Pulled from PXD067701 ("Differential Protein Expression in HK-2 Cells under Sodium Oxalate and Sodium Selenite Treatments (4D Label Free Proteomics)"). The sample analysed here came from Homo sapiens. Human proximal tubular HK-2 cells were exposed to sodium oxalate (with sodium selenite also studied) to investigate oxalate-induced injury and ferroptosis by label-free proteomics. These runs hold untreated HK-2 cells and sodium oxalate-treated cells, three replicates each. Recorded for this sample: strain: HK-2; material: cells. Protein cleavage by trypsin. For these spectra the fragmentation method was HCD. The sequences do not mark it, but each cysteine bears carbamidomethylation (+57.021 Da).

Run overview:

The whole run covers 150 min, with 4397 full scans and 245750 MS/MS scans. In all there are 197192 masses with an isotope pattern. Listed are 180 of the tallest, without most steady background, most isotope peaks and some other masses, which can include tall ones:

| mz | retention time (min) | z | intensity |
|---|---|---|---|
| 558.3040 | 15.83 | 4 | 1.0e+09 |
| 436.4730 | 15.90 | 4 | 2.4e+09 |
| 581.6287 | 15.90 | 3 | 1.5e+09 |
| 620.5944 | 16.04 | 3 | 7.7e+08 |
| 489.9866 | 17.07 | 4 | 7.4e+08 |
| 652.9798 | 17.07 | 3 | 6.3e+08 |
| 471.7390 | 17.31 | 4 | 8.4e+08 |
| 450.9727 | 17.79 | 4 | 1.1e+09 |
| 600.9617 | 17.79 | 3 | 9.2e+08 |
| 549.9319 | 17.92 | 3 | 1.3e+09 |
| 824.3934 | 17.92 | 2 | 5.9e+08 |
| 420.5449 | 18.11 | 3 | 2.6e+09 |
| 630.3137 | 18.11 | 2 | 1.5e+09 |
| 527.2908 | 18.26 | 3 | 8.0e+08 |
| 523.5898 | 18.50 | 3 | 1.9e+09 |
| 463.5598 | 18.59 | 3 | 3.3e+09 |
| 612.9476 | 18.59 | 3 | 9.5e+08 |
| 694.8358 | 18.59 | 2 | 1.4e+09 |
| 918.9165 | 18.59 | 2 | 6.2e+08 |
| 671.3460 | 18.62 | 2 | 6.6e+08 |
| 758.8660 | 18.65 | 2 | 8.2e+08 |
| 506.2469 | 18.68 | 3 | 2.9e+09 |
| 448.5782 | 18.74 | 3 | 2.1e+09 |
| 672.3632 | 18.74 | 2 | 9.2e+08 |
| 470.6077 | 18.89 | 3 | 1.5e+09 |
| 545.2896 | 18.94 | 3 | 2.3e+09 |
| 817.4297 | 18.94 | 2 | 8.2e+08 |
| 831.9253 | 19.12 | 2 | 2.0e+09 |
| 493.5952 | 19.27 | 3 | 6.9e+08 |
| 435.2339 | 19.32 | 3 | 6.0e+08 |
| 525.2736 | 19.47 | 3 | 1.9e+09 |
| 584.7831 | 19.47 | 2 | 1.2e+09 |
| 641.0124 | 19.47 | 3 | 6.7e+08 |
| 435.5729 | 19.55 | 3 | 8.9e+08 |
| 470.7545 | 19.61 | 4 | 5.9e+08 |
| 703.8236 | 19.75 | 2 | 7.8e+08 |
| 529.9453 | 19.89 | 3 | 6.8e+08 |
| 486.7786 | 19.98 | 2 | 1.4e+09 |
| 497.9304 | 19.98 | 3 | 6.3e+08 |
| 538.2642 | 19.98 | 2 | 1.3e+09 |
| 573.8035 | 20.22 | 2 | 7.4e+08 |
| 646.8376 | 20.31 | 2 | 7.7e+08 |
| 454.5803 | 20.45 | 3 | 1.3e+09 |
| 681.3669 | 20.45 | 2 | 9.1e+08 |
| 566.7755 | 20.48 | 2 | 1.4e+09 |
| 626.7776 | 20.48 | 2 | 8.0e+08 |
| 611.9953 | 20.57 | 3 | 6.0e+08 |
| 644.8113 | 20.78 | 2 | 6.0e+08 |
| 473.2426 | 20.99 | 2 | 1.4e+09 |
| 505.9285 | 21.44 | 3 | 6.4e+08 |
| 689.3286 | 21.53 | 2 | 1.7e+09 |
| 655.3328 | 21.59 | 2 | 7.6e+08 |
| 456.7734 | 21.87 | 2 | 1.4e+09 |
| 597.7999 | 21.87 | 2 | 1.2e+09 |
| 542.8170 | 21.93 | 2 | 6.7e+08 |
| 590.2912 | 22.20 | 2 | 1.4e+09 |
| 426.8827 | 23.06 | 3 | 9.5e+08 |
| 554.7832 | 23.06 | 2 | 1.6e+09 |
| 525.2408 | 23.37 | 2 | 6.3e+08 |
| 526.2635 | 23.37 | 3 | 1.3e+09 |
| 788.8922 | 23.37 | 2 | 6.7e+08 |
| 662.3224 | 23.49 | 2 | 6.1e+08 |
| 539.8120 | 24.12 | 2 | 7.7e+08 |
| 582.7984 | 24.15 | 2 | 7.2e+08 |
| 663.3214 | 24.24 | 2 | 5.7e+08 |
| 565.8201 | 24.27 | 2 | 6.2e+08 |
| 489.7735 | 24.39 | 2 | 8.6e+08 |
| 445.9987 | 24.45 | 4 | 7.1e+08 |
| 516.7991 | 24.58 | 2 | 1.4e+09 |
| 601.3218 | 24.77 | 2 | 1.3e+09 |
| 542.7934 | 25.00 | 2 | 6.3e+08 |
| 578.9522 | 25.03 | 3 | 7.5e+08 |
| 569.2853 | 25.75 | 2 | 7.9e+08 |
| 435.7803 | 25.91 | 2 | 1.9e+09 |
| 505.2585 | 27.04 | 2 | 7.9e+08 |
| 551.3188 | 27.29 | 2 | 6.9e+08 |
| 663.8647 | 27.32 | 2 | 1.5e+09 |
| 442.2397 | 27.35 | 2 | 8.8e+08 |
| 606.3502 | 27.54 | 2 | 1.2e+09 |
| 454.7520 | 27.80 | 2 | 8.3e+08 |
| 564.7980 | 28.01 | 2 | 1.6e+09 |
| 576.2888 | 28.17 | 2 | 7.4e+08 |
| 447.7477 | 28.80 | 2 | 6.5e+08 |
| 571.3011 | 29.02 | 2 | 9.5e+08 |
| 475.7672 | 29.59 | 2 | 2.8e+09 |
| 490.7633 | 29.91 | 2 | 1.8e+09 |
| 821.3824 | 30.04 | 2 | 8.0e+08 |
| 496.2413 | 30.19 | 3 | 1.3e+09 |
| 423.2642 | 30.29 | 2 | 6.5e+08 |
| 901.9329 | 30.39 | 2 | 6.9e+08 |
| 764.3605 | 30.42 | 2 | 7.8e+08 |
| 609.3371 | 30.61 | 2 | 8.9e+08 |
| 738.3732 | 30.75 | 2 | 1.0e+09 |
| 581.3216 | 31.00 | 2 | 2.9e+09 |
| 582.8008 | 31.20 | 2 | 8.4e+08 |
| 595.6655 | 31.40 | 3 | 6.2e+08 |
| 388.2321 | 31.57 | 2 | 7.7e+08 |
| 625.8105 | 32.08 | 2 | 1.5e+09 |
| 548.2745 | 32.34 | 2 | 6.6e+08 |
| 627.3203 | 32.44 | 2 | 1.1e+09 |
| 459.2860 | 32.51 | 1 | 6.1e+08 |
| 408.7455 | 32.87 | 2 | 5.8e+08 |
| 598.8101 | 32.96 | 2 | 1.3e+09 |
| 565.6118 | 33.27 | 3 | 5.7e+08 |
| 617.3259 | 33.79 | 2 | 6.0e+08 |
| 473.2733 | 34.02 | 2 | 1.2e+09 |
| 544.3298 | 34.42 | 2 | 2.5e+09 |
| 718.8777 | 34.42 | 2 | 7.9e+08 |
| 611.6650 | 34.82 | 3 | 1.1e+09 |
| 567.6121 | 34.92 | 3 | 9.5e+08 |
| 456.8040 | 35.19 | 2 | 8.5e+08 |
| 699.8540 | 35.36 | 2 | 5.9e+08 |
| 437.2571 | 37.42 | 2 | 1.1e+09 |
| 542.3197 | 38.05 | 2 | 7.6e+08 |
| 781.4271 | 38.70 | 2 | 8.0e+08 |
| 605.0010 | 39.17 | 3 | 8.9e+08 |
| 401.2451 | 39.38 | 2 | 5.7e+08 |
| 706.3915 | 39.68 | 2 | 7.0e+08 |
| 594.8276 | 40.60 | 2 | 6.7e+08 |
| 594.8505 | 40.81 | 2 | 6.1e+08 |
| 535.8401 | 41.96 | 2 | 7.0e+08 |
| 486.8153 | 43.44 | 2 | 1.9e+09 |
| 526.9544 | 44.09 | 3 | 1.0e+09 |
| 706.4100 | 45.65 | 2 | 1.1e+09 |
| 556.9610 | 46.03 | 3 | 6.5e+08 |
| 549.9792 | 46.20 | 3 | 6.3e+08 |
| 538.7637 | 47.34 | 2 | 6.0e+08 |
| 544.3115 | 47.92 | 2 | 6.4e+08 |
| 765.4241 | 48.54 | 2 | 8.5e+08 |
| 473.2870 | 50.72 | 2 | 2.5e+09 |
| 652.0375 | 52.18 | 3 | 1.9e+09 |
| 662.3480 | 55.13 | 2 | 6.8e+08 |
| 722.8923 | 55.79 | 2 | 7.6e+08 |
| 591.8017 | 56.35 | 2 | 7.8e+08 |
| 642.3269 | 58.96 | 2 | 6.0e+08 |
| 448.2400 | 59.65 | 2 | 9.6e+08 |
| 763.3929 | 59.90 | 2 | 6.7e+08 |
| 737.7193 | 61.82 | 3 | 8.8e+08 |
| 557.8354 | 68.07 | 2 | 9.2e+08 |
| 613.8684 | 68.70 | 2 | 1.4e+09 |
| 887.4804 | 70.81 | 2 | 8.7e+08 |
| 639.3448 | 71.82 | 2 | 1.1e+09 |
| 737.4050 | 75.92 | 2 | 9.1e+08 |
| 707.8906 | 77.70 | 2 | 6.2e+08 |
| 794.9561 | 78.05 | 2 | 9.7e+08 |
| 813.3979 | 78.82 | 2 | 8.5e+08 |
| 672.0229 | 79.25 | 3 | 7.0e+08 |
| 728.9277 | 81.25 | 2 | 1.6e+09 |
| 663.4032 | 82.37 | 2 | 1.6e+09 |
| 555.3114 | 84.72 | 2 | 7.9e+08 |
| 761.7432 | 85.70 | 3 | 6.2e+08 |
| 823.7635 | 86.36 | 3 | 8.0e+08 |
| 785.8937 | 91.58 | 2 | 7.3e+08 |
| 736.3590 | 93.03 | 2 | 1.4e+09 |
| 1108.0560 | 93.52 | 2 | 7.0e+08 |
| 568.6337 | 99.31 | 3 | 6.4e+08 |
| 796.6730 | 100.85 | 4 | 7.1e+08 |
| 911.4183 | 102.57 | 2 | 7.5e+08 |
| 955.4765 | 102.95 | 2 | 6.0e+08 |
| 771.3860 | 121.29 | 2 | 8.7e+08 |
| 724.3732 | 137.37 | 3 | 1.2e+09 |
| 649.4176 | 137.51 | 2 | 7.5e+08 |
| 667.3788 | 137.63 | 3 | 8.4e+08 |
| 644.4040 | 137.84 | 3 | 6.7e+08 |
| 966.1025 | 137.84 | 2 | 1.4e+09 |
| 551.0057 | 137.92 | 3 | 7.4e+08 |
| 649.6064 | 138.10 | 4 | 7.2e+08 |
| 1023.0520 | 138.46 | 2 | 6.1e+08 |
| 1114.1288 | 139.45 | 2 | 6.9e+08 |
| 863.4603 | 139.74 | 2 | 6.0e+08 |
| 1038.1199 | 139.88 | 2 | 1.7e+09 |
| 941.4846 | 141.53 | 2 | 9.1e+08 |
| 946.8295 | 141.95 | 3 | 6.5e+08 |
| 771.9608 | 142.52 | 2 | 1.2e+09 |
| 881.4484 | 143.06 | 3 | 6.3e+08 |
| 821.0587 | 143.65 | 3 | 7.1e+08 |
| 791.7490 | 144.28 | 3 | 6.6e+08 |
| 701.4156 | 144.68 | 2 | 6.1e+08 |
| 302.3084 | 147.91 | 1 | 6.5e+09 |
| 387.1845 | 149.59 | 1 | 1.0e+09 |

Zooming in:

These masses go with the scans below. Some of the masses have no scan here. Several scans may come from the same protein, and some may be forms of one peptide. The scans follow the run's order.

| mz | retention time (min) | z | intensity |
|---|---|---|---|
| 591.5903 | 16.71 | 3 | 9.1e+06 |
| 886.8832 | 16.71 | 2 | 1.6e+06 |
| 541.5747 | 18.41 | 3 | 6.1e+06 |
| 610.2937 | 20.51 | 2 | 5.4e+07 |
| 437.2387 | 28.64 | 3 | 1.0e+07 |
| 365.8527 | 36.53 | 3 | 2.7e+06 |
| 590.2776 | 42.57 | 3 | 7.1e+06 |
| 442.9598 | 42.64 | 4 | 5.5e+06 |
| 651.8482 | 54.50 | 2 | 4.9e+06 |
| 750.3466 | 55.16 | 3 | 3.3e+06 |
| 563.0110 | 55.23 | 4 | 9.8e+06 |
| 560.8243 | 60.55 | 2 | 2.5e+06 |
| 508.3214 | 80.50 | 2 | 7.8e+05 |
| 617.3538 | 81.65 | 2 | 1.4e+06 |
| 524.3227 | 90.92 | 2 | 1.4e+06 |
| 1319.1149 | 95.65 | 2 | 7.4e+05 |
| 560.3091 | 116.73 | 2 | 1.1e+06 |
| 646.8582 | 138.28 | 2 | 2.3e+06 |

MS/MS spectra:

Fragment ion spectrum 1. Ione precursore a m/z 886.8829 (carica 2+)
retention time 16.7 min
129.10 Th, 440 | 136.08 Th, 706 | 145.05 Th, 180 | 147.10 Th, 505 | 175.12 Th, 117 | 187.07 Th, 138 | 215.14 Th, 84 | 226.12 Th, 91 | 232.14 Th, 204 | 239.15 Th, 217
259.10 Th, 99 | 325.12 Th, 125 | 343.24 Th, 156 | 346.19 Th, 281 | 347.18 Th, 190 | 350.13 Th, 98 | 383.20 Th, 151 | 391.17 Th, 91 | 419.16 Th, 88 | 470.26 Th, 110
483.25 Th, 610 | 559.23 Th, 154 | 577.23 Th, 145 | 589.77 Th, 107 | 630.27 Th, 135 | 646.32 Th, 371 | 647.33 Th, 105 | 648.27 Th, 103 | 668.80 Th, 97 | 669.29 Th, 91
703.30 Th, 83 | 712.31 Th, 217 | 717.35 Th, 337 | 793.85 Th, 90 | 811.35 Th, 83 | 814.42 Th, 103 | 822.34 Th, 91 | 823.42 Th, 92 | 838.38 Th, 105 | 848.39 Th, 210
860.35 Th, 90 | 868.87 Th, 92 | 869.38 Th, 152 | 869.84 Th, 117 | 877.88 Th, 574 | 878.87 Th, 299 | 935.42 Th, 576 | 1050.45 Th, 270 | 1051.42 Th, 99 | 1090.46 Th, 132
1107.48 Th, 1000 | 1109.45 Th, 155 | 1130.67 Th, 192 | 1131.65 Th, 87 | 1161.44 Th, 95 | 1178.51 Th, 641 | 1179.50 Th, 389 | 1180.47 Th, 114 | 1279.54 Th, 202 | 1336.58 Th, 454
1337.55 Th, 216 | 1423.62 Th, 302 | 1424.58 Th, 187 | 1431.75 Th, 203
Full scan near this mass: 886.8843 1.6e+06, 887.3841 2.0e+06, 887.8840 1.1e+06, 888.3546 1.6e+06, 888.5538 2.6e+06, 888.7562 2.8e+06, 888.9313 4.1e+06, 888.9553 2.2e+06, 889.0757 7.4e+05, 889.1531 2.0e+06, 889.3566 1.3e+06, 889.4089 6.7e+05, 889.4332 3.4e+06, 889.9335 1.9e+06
Possible peptides:
1. EGYSGTAGDSMAYHNGR, probability 99%
Ions assigned:
  1107.48 y10+
  136.08 imm(Y)
  1178.51 y11+
  483.25 y4+
  935.42 y8+
  877.88 p-H2O++
  1336.58 y13+
  646.32 y5+
  717.35 y6+
  1423.62 y14+
  346.19 y3+
  1050.45 y9+
  712.31 y14++
  848.39 y7+
  232.14 y2+
  1279.54 y12+
  577.23 b6-H2O+
  187.07 b2+
  1090.46 y10-NH3+
  175.12 y1+
  589.77 y11++
  648.27 b7-H2O+
  350.13 b3+
  668.80 y13++
  822.34 y16++
  793.85 y15++
  419.16 b4-H2O+
  703.30 y14-H2O++

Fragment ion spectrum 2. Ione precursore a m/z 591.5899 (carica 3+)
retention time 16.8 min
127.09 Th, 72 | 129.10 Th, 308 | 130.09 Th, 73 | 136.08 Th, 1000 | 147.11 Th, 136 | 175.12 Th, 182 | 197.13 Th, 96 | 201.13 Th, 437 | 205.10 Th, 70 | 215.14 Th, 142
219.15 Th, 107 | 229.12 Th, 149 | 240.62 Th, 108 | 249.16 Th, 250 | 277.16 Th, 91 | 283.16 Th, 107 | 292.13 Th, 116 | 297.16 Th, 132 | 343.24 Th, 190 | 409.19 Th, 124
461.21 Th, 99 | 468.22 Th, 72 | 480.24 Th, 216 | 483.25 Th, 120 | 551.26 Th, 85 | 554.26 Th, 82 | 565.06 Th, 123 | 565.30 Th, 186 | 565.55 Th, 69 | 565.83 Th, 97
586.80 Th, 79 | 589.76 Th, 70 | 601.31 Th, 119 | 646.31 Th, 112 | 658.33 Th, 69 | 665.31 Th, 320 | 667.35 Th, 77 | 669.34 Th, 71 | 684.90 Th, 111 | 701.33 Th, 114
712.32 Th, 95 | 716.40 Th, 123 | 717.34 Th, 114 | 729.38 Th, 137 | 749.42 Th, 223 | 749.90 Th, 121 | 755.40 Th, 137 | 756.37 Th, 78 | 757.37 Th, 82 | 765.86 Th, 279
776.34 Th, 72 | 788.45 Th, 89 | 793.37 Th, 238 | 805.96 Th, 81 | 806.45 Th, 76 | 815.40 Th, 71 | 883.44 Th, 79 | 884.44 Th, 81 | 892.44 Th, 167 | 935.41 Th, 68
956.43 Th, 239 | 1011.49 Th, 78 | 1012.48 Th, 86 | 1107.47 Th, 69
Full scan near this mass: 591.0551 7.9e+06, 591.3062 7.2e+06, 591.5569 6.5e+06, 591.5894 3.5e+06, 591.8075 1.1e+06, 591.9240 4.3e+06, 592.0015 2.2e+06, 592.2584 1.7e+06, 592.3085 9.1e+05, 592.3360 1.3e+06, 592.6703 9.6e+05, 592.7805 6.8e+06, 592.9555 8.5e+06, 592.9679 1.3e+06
The same neutral mass as scan 1, in a different charge state and at about the same time. Recurring here: scan 1's y1+, y4+, y5+, y6+, y8+, y10+, y11++ and y14++.
Possible peptides:
1. EGYSGTAGDSMAYHNGR, probability 90%
Ions assigned:
  136.08 imm(Y)
  175.12 y1+
  483.25 y4+
  717.34 y6+
  646.31 y5+
  712.32 y14++
  468.22 y8++
  589.76 y11++
  1107.47 y10+
  935.41 y8+

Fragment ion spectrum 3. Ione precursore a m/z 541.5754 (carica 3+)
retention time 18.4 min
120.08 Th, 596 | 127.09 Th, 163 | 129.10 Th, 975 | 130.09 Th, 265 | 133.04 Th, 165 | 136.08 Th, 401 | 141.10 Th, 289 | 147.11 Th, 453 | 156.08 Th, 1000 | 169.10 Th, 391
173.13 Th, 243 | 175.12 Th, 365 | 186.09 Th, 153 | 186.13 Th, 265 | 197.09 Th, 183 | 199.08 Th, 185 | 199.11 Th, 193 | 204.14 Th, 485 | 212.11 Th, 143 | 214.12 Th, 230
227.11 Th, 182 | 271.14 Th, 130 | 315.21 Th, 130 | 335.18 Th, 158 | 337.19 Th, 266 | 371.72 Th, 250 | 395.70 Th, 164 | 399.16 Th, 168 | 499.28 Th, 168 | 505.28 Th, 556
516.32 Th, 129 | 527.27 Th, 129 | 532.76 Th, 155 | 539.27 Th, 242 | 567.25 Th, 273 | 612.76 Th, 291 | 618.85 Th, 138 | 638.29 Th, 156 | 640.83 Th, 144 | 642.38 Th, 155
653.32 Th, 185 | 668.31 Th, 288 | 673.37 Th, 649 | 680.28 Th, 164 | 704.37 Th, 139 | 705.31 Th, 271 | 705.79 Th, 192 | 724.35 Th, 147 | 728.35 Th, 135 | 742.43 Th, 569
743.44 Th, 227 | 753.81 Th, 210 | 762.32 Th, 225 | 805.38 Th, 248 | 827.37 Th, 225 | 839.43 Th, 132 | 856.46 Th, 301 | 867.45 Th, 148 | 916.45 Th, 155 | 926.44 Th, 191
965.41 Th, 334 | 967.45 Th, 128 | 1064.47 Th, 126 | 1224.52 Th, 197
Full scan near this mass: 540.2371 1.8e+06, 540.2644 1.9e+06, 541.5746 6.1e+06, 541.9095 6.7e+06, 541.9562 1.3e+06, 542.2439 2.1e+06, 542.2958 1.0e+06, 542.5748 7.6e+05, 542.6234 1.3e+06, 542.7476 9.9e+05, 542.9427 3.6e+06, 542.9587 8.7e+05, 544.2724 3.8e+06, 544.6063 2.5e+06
Possible peptides:
1. VNGQCVCHEGFMGK, probability 99%
Ions assigned:
  129.10 y1-H2O+
  120.08 imm(F)
  204.14 y2+
  147.11 y1+
  965.41 y8+
  612.76 y10++
  668.31 y6+
  705.31 y12++
  130.09 y1-NH3+
  186.13 a2+
  805.38 y7+
  539.27 y5+
  214.12 b2+
  762.32 y13++
  753.81 y13-NH3++
  1224.52 y10+
  197.09 b2-NH3+
  133.04 imm(C(cam))
  335.18 y3+
  271.14 b3+
  1064.47 y9+

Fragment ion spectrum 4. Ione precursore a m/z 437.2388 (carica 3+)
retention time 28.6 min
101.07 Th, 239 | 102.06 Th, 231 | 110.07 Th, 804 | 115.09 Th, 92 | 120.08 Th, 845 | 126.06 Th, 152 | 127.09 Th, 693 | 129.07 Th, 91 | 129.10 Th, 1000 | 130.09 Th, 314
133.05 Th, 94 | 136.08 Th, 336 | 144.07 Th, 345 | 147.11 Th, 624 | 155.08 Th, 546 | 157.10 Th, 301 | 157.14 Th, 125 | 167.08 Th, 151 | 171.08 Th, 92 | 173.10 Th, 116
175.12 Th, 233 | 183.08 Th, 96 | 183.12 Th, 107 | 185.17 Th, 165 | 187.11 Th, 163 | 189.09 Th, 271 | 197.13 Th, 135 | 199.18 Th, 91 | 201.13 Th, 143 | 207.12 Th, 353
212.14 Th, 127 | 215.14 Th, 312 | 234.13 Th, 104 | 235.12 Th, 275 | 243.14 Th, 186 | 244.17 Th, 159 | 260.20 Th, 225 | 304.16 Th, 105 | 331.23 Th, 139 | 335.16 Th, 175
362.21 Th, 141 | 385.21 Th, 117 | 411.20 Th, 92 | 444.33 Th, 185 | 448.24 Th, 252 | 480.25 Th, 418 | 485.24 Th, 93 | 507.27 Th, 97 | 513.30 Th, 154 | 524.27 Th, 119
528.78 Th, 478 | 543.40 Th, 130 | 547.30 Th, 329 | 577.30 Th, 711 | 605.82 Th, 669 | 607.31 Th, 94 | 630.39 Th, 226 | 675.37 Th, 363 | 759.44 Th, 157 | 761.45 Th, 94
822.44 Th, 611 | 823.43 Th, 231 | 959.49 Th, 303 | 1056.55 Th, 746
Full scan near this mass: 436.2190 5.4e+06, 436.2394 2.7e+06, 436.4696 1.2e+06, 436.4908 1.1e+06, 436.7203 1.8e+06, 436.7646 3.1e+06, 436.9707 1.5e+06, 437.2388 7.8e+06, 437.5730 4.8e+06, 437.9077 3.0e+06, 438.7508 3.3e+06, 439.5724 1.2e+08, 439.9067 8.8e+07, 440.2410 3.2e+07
Possible peptides:
1. VGPPHFQVICR, probability 99%
Ions assigned:
  129.10 a2+
  120.08 imm(F)
  110.07 imm(H)
  1056.55 y8+
  577.30 y9++
  127.09 internal GP-CO
  605.82 y10++
  822.44 y6+
  155.08 internal GP
  528.78 y8++
  480.25 y7++
  675.37 y5+
  547.30 y4+
  959.49 y7+
  157.10 b2+
  448.24 y3+
  101.07 imm(Q)
  175.12 y1+
  335.16 y2+
  385.21 y9+++
  607.31 internal PPHFQ

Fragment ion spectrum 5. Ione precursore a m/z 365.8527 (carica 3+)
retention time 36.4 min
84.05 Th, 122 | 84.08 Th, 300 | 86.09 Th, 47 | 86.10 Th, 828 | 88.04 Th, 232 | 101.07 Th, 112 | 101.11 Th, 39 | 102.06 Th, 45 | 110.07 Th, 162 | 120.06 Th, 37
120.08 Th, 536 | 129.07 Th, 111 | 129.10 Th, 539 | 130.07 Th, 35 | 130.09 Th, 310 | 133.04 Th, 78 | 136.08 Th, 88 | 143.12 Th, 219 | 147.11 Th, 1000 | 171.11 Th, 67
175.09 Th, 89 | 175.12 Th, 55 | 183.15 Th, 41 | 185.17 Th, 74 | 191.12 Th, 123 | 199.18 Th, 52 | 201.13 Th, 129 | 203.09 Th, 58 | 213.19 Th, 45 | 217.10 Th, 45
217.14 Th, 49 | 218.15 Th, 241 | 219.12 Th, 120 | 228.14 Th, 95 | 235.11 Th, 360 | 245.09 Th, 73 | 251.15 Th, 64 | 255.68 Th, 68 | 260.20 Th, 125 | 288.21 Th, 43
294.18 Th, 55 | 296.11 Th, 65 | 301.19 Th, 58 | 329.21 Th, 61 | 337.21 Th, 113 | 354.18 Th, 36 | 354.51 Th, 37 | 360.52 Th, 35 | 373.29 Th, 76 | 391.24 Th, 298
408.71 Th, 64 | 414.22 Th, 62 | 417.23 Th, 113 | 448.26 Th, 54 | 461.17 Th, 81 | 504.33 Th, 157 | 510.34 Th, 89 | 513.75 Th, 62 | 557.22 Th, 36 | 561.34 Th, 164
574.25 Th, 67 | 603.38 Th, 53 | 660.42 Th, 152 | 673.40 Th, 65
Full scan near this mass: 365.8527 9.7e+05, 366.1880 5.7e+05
Possible peptides:
1. DFCYHLLK, probability 99%
Ions assigned:
  147.11 y1+
  86.10 imm(L/I)
  129.10 y1-H2O+
  120.08 imm(F)
  235.11 a2+
  130.09 y1-NH3+
  84.08 imm(K-NH3)
  88.04 a1+
  110.07 imm(H)
  260.20 y2+
  417.23 y6++
  337.21 y5++
  510.34 y4+
  136.08 imm(Y)
  461.17 internal CYH
  133.04 imm(C(cam))
  373.29 y3+
  245.09 b2-H2O+
  255.68 y4++
  673.40 y5+
  251.15 internal HL
  408.71 y6-NH3++
  414.22 internal YHL
  101.11 imm(K)

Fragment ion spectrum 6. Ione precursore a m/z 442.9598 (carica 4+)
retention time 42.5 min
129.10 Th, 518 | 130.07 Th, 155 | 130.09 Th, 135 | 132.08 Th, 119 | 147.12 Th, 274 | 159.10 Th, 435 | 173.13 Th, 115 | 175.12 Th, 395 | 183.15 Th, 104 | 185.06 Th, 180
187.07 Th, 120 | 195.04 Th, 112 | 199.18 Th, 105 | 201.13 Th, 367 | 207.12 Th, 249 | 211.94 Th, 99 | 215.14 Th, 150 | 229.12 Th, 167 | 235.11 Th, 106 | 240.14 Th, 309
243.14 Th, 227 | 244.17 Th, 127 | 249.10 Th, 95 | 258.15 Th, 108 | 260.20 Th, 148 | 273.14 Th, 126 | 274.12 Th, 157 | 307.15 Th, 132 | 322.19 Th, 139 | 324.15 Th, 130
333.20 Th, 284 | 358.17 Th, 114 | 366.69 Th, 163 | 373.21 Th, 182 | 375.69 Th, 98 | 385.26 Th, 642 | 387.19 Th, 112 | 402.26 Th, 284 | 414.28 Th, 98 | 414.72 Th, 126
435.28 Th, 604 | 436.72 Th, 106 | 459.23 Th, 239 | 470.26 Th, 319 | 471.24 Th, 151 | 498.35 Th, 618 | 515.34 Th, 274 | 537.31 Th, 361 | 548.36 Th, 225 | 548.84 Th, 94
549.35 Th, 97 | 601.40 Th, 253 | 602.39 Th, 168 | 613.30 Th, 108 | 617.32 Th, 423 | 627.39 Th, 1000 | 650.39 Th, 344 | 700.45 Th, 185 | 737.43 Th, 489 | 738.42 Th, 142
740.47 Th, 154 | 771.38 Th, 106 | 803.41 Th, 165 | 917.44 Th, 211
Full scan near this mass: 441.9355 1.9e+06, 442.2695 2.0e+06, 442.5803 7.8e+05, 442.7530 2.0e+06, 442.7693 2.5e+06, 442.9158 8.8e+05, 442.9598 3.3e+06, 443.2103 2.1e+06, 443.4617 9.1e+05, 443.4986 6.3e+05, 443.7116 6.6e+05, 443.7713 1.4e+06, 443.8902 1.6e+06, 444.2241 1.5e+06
Possible peptides:
1. DNNHSQGVNWFHWK, probability 90%
Ions assigned:
  129.10 y1-H2O+
  617.32 y4+
  470.26 y3+
  333.20 y2+
  147.12 y1+
  459.23 y6++
  917.44 y6+
  803.41 y5+
  130.09 y1-NH3+

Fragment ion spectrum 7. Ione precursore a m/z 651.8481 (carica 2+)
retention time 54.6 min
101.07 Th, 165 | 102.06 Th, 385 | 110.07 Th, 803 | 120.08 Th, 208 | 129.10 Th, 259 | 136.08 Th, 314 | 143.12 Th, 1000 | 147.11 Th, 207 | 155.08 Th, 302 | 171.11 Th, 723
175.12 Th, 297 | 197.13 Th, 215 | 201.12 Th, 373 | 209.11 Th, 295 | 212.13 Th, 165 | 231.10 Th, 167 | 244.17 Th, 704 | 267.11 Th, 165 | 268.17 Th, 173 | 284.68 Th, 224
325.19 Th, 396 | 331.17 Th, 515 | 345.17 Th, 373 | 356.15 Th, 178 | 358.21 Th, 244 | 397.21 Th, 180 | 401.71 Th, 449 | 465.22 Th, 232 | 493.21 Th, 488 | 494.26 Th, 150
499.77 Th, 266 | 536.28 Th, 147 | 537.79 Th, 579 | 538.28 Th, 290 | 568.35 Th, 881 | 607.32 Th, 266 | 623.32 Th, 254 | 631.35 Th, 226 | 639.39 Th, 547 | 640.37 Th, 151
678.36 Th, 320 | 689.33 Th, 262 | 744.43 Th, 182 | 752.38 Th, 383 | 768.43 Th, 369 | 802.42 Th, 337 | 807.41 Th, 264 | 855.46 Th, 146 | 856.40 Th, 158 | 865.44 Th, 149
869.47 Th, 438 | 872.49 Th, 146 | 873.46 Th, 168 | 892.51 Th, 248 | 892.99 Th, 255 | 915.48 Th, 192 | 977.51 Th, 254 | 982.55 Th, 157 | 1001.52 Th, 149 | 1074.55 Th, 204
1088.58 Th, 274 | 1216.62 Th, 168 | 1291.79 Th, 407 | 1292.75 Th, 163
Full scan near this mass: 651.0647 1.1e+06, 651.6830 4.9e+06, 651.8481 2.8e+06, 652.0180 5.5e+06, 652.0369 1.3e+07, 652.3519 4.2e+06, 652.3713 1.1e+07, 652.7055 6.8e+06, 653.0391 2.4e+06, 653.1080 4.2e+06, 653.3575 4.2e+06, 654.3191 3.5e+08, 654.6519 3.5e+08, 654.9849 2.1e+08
Possible peptides:
1. DIPGLEAATPYR, probability 99%
Ions assigned:
  537.79 y10++
  331.17 y6-NH3++
  102.06 imm(E)
  201.12 a2+
  678.36 y6+
  136.08 imm(Y)
  175.12 y1+
  607.32 y5+
  807.41 y7+
  977.51 y9+
  1074.55 y10+
  536.28 y4+

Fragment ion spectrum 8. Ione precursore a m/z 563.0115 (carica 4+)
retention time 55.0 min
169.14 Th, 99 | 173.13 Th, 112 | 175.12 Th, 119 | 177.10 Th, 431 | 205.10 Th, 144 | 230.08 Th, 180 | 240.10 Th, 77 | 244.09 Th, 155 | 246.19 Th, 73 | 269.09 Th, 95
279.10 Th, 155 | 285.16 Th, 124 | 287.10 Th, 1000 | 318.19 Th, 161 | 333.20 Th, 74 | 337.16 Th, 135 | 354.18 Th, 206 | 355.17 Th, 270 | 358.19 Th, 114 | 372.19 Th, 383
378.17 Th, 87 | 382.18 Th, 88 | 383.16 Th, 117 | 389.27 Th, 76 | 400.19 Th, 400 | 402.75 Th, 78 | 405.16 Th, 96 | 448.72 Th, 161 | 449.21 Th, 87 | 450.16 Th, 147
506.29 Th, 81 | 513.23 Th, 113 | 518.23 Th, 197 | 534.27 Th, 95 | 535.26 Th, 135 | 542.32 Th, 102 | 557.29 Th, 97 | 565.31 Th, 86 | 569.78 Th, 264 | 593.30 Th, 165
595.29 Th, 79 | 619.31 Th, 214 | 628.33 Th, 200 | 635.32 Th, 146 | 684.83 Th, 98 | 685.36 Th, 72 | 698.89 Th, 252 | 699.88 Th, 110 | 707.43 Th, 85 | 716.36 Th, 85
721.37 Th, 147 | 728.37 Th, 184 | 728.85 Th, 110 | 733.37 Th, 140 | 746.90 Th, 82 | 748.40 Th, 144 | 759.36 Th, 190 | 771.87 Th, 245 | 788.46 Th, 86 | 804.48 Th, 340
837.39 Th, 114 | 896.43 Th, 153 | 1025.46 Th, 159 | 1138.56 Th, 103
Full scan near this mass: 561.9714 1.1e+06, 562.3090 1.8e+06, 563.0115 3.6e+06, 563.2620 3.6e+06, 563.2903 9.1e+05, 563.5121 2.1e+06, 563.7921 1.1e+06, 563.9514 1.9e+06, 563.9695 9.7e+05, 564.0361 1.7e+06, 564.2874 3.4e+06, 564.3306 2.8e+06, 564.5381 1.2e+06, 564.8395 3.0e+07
Possible peptides:
1. GFDQQMSSMVIEHMASHGTR, probability 99%
Ions assigned:
  177.10 a2+
  569.78 y10++
  771.87 y14++
  619.31 y11++
  628.33 y6+
  759.36 y7+
  448.72 y8++
  1025.46 y9+
  896.43 y8+
  205.10 b2+
  175.12 y1+
  837.39 y15++
  513.23 y9++
  1138.56 y10+
  684.83 y12++
  557.29 y5+
  333.20 y3+

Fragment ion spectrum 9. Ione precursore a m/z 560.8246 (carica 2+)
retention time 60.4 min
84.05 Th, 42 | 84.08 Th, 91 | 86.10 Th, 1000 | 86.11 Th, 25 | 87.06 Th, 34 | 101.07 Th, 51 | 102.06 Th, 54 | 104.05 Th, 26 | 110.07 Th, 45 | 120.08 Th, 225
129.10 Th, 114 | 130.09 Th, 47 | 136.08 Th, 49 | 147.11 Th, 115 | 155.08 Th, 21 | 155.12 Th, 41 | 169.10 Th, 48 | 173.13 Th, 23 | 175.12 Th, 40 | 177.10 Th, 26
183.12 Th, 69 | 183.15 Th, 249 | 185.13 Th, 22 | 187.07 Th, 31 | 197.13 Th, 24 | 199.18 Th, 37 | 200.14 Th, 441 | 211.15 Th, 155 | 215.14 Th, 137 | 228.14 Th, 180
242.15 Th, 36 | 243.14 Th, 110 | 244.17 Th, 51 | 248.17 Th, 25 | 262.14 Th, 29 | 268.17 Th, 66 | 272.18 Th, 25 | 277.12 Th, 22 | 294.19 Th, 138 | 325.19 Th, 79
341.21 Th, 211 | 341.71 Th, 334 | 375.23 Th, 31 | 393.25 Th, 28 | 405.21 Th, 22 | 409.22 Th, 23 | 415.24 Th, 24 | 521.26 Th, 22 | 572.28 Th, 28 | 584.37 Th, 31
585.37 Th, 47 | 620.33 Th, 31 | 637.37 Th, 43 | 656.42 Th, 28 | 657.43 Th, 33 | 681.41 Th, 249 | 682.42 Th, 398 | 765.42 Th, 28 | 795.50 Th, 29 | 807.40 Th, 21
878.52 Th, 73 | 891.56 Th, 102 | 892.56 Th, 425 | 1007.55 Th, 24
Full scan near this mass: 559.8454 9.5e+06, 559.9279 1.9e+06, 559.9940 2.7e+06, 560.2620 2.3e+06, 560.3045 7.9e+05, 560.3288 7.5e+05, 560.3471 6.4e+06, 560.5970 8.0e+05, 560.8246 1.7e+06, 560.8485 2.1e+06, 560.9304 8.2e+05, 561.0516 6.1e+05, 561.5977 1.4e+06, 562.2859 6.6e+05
Possible peptides:
1. LELQYVLDK, probability 85%
Ions assigned:
  86.10 imm(L/I)
  215.14 a2+
  147.11 y1+
  129.10 y1-H2O+
  243.14 b2+
  84.08 imm(K-NH3)
  878.52 y7+
  102.06 imm(E)
  101.07 imm(Q)
  136.08 imm(Y)
  130.09 y1-NH3+
  637.37 y5+
  84.05 imm(E-H2O)
  620.33 y5-NH3+
  375.23 y3+
  262.14 y2+
  765.42 y6+
  1007.55 y8+

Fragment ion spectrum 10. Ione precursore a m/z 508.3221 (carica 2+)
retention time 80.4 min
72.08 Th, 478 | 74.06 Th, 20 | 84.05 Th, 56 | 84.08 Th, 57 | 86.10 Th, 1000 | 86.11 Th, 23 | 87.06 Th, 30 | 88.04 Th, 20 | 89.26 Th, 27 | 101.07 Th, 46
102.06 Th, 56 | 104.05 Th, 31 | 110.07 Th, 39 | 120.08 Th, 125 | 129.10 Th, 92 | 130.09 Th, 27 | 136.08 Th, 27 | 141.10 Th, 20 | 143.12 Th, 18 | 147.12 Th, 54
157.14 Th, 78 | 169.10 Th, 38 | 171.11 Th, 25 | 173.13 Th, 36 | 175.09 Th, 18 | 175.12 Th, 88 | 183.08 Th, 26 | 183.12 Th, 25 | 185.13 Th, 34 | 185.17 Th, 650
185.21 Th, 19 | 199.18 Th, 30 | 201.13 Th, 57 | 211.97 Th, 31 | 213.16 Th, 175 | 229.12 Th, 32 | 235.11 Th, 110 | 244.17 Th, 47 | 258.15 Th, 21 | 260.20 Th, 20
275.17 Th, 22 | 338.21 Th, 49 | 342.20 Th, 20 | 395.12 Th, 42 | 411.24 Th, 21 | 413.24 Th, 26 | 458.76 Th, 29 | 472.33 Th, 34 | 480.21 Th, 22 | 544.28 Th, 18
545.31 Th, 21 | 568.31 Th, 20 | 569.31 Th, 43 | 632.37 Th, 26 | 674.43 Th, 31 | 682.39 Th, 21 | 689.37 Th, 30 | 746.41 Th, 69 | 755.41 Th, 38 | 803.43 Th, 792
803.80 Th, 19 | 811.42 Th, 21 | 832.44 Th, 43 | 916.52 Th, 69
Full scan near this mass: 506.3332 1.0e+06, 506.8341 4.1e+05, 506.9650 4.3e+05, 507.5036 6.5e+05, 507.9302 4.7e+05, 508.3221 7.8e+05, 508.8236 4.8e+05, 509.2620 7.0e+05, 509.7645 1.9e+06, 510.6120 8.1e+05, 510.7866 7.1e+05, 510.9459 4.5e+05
Possible peptides: unidentified

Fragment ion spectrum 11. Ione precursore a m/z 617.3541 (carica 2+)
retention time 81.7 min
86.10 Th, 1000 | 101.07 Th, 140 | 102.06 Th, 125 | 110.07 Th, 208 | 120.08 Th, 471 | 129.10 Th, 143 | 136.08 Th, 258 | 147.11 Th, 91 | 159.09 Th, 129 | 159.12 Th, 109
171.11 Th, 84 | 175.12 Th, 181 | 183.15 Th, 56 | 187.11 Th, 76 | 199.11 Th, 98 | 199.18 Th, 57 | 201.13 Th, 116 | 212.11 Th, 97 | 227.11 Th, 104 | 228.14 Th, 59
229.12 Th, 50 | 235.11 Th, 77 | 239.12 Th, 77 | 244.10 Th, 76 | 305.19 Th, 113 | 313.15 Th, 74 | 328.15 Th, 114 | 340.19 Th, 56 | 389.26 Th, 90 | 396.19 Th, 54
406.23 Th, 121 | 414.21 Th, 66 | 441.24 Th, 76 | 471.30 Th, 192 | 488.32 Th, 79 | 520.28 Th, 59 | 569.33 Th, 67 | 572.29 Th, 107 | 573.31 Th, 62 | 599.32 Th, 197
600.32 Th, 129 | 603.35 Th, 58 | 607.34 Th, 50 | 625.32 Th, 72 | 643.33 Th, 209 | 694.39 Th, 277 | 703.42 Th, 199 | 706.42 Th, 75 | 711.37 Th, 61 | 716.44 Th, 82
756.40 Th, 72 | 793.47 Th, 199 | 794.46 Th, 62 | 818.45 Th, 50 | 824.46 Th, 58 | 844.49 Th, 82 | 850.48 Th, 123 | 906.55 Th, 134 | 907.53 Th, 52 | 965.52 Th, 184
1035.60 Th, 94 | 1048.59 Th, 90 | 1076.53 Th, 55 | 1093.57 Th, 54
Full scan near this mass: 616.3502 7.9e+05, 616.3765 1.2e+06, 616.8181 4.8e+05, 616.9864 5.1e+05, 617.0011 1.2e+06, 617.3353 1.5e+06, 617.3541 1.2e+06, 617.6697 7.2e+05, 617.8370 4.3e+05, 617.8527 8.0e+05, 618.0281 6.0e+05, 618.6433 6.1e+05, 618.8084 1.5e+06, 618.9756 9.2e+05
Possible peptides:
1. TPELVSALTFR, probability 99%
Ions assigned:
  86.10 imm(L/I)
  120.08 imm(F)
  694.39 y6+
  793.47 y7+
  175.12 y1+
  906.55 y8+
  102.06 imm(E)
  328.15 b3+
  199.11 b2+
  1035.60 y9+
  171.11 a2+
  441.24 b4+

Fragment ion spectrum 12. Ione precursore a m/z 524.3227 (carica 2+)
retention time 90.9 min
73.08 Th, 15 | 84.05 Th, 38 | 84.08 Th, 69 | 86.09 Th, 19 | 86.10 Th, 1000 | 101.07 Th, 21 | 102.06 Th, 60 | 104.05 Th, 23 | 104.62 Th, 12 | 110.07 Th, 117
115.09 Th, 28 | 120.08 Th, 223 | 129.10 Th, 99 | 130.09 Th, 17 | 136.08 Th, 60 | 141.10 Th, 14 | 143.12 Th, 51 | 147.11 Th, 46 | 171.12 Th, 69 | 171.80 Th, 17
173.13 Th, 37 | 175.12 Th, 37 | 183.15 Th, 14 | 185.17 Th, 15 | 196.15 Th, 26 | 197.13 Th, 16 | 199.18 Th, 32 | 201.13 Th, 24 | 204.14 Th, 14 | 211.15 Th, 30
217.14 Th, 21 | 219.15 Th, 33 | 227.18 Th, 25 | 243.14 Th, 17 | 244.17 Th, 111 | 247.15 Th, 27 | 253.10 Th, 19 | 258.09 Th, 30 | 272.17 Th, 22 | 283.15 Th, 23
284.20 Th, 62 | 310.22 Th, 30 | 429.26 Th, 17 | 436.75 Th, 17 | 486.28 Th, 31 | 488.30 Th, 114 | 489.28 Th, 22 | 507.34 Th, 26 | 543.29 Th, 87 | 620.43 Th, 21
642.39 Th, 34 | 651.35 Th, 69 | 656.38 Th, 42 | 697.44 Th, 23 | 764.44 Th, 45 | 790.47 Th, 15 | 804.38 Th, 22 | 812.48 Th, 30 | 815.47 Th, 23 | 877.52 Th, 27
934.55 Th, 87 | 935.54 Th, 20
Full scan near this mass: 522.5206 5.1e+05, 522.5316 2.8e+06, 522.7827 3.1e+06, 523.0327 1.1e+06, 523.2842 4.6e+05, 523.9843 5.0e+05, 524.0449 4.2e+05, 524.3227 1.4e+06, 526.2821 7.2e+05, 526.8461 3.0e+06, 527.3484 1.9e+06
Possible peptides:
1. IGLLYPFPK, probability 99%
Ions assigned:
  86.10 imm(L/I)
  120.08 imm(F)
  488.30 y4+
  244.17 y2+
  129.10 y1-H2O+
  934.55 y8+
  84.08 imm(K-NH3)
  171.12 b2+
  651.35 y5+
  284.20 b3+
  136.08 imm(Y)
  143.12 a2+
  147.11 y1+
  764.44 y6+
  199.18 internal LL-CO
  877.52 y7+
  227.18 internal LL
  130.09 y1-NH3+

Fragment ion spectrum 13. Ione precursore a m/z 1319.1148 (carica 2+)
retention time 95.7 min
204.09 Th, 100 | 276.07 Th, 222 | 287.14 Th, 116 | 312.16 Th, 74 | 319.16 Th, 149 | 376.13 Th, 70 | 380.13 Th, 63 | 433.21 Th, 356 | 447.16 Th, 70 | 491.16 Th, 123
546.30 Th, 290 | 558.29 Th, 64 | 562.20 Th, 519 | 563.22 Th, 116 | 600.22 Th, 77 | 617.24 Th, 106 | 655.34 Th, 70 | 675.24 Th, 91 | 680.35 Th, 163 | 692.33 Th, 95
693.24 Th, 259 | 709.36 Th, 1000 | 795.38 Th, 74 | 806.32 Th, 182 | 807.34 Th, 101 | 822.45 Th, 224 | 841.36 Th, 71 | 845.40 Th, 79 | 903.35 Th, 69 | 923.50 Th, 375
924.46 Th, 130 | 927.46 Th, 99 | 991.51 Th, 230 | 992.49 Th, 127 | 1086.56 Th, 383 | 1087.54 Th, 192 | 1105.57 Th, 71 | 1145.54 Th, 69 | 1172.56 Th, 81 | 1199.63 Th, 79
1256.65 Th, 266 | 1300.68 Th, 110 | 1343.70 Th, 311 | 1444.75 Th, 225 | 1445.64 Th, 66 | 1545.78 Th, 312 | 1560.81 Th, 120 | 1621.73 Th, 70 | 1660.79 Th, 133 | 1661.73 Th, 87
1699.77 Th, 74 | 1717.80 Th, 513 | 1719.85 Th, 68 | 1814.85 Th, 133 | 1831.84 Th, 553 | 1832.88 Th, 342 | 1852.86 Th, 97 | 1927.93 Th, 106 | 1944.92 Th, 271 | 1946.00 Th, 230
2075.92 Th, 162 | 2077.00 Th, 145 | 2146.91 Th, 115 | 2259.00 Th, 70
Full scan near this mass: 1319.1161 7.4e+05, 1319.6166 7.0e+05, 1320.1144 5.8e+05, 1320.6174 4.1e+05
Possible peptides:
1. DCSQAMLNGDTTSGLYTIYLNGDK, probability 99%
Ions assigned:
  709.36 y6+
  1831.84 y17+
  562.20 b5+
  1717.80 y16+
  1086.56 y9+
  923.50 y8+
  433.21 y4+
  1545.78 y14+
  1343.70 y12+
  546.30 y5+
  1944.92 y18+
  1256.65 y11+
  693.24 b6+
  1444.75 y13+
  822.45 y7+
  276.07 b2+
  806.32 b7+
  319.16 y3+
  1814.85 y17-NH3+
  1660.79 y15+
  491.16 b4+
  287.14 internal SQA
  1927.93 y18-NH3+
  692.33 y6-NH3+
  1172.56 y22-H2O++
  1199.63 y10+
  376.13 internal CSQ
  903.35 b8-NH3+

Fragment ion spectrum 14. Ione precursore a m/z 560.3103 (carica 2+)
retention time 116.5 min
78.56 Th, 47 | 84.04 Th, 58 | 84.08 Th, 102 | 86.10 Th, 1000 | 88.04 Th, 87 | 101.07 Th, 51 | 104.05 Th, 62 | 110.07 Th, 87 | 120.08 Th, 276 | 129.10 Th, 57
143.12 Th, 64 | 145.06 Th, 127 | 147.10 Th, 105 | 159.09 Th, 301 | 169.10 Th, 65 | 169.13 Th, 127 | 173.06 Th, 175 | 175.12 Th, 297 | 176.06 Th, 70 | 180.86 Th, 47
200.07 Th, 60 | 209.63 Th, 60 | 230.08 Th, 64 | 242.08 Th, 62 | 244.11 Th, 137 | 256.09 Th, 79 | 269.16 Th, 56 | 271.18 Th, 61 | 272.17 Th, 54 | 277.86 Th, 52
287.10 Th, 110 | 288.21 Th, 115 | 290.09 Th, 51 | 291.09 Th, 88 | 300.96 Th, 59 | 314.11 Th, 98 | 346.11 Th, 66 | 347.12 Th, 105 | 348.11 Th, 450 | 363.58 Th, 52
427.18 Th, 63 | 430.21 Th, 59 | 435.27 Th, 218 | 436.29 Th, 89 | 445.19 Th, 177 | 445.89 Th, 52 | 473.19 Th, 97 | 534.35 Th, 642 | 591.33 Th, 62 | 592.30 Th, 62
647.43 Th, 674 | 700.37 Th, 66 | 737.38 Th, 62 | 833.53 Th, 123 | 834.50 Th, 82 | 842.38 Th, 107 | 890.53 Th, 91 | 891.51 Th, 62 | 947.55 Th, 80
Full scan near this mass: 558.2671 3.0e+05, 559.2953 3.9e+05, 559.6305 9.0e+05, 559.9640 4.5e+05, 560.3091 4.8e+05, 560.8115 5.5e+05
Possible peptides:
1. DGGGWIVFLR, probability 99%
Ions assigned:
  86.10 imm(L/I)
  647.43 y5+
  534.35 y4+
  159.09 imm(W)
  175.12 y1+
  120.08 imm(F)
  435.27 y3+
  445.19 a5+
  173.06 b2+
  244.11 internal GW
  145.06 a2+
  833.53 y6+
  288.21 y2+
  287.10 b4+
  473.19 b5+
  890.53 y7+
  88.04 a1+
  947.55 y8+
  230.08 b3+
  271.18 y2-NH3+

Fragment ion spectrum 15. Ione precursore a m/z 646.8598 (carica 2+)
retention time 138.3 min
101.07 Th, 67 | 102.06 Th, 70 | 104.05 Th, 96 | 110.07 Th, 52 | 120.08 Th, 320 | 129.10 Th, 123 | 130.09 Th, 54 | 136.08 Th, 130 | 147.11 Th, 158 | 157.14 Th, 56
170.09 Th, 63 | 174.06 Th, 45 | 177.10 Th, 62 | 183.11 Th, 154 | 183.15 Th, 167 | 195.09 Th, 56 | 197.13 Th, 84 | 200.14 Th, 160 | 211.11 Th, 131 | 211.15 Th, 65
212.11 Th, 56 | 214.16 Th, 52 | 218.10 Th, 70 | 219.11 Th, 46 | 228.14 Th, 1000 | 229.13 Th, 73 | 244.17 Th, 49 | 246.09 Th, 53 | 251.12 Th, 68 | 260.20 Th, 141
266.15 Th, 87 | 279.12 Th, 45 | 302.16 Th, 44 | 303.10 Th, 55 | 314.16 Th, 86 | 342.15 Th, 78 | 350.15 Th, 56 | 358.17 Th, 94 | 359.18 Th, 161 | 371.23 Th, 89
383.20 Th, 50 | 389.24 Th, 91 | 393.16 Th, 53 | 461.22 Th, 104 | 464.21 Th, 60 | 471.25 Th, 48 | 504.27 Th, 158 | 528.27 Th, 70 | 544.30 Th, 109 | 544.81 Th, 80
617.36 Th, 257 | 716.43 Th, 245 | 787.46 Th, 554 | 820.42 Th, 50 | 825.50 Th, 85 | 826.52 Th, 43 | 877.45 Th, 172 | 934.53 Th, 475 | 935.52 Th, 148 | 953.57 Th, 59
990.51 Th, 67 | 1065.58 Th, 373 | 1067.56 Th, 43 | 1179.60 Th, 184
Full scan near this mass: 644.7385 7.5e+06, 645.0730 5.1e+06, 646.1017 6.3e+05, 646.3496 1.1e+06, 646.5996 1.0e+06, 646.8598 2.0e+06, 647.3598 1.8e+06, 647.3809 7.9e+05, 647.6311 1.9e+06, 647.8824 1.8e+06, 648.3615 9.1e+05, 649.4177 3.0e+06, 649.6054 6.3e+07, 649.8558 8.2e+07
Possible peptides:
1. INMFAVLDELK, probability 99%
Ions assigned:
  228.14 b2+
  787.46 y7+
  934.53 y8+
  1065.58 y9+
  120.08 imm(F)
  617.36 y5+
  716.43 y6+
  1179.60 y10+
  359.18 b3+
  200.14 a2+
  147.11 y1+
  504.27 y4+
  260.20 y2+
  211.11 b2-NH3+
  129.10 y1-H2O+
  104.05 imm(M)
  389.24 y3+
  371.23 y3-H2O+
  342.15 b3-NH3+
  102.06 imm(E)
  218.10 internal NM-CO
  251.12 internal MF-CO
  130.09 y1-NH3+
  393.16 internal NMF
  246.09 internal NM
  471.25 internal LDEL
  219.11 internal FA
  279.12 internal MF

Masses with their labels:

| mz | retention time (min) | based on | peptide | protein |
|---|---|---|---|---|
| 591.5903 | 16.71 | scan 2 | EGYSGTAGDSMAYHNGR | TNC |
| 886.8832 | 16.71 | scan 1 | EGYSGTAGDSMAYHNGR | TNC |
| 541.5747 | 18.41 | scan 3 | VNGQCVCHEGFMGK | TNC |
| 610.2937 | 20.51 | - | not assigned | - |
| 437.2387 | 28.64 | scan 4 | VGPPHFQVICR | CYFIP1 |
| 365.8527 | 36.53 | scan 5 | DFCYHLLK | CYFIP1 (or a close relative) |
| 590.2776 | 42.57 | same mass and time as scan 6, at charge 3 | DNNHSQGVNWFHWK | TNC |
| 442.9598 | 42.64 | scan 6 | DNNHSQGVNWFHWK | TNC |
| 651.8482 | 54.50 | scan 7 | DIPGLEAATPYR | TNC |
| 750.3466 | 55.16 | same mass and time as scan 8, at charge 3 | GFDQQMSSMVIEHMASHGTR | TXNRD2 |
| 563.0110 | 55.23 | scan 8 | GFDQQMSSMVIEHMASHGTR | TXNRD2 |
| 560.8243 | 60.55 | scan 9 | LELQYVLDK | CAPRIN1 |
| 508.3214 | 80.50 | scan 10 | not assigned | - |
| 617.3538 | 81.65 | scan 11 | TPELVSALTFR | FAM120C |
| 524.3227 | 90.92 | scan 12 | IGLLYPFPK | TNC |
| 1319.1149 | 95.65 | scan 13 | DCSQAMLNGDTTSGLYTIYLNGDK | TNC |
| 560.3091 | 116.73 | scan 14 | DGGGWIVFLR | TNC |
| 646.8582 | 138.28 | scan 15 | INMFAVLDELK | CYFIP1 (or a close relative) |

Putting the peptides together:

- Scans 1, 2, 3, 6, 7, 12, 13 and 14: 7 peptides of Tenascin (TNC, P24821). These scans cover residues 543-556, 1403-1414, 1974-2006, 2019-2028, 2104-2120 and 2160-2173 of its 2201 residues.
- Scans 4, 5 and 15: 3 peptides of Cytoplasmic FMR1-interacting protein 1 (CYFIP1, Q7L576). These scans cover residues 165-175, 909-919 and 1178-1185 of its 1253 residues. 2 of the peptides could also come from a close relative.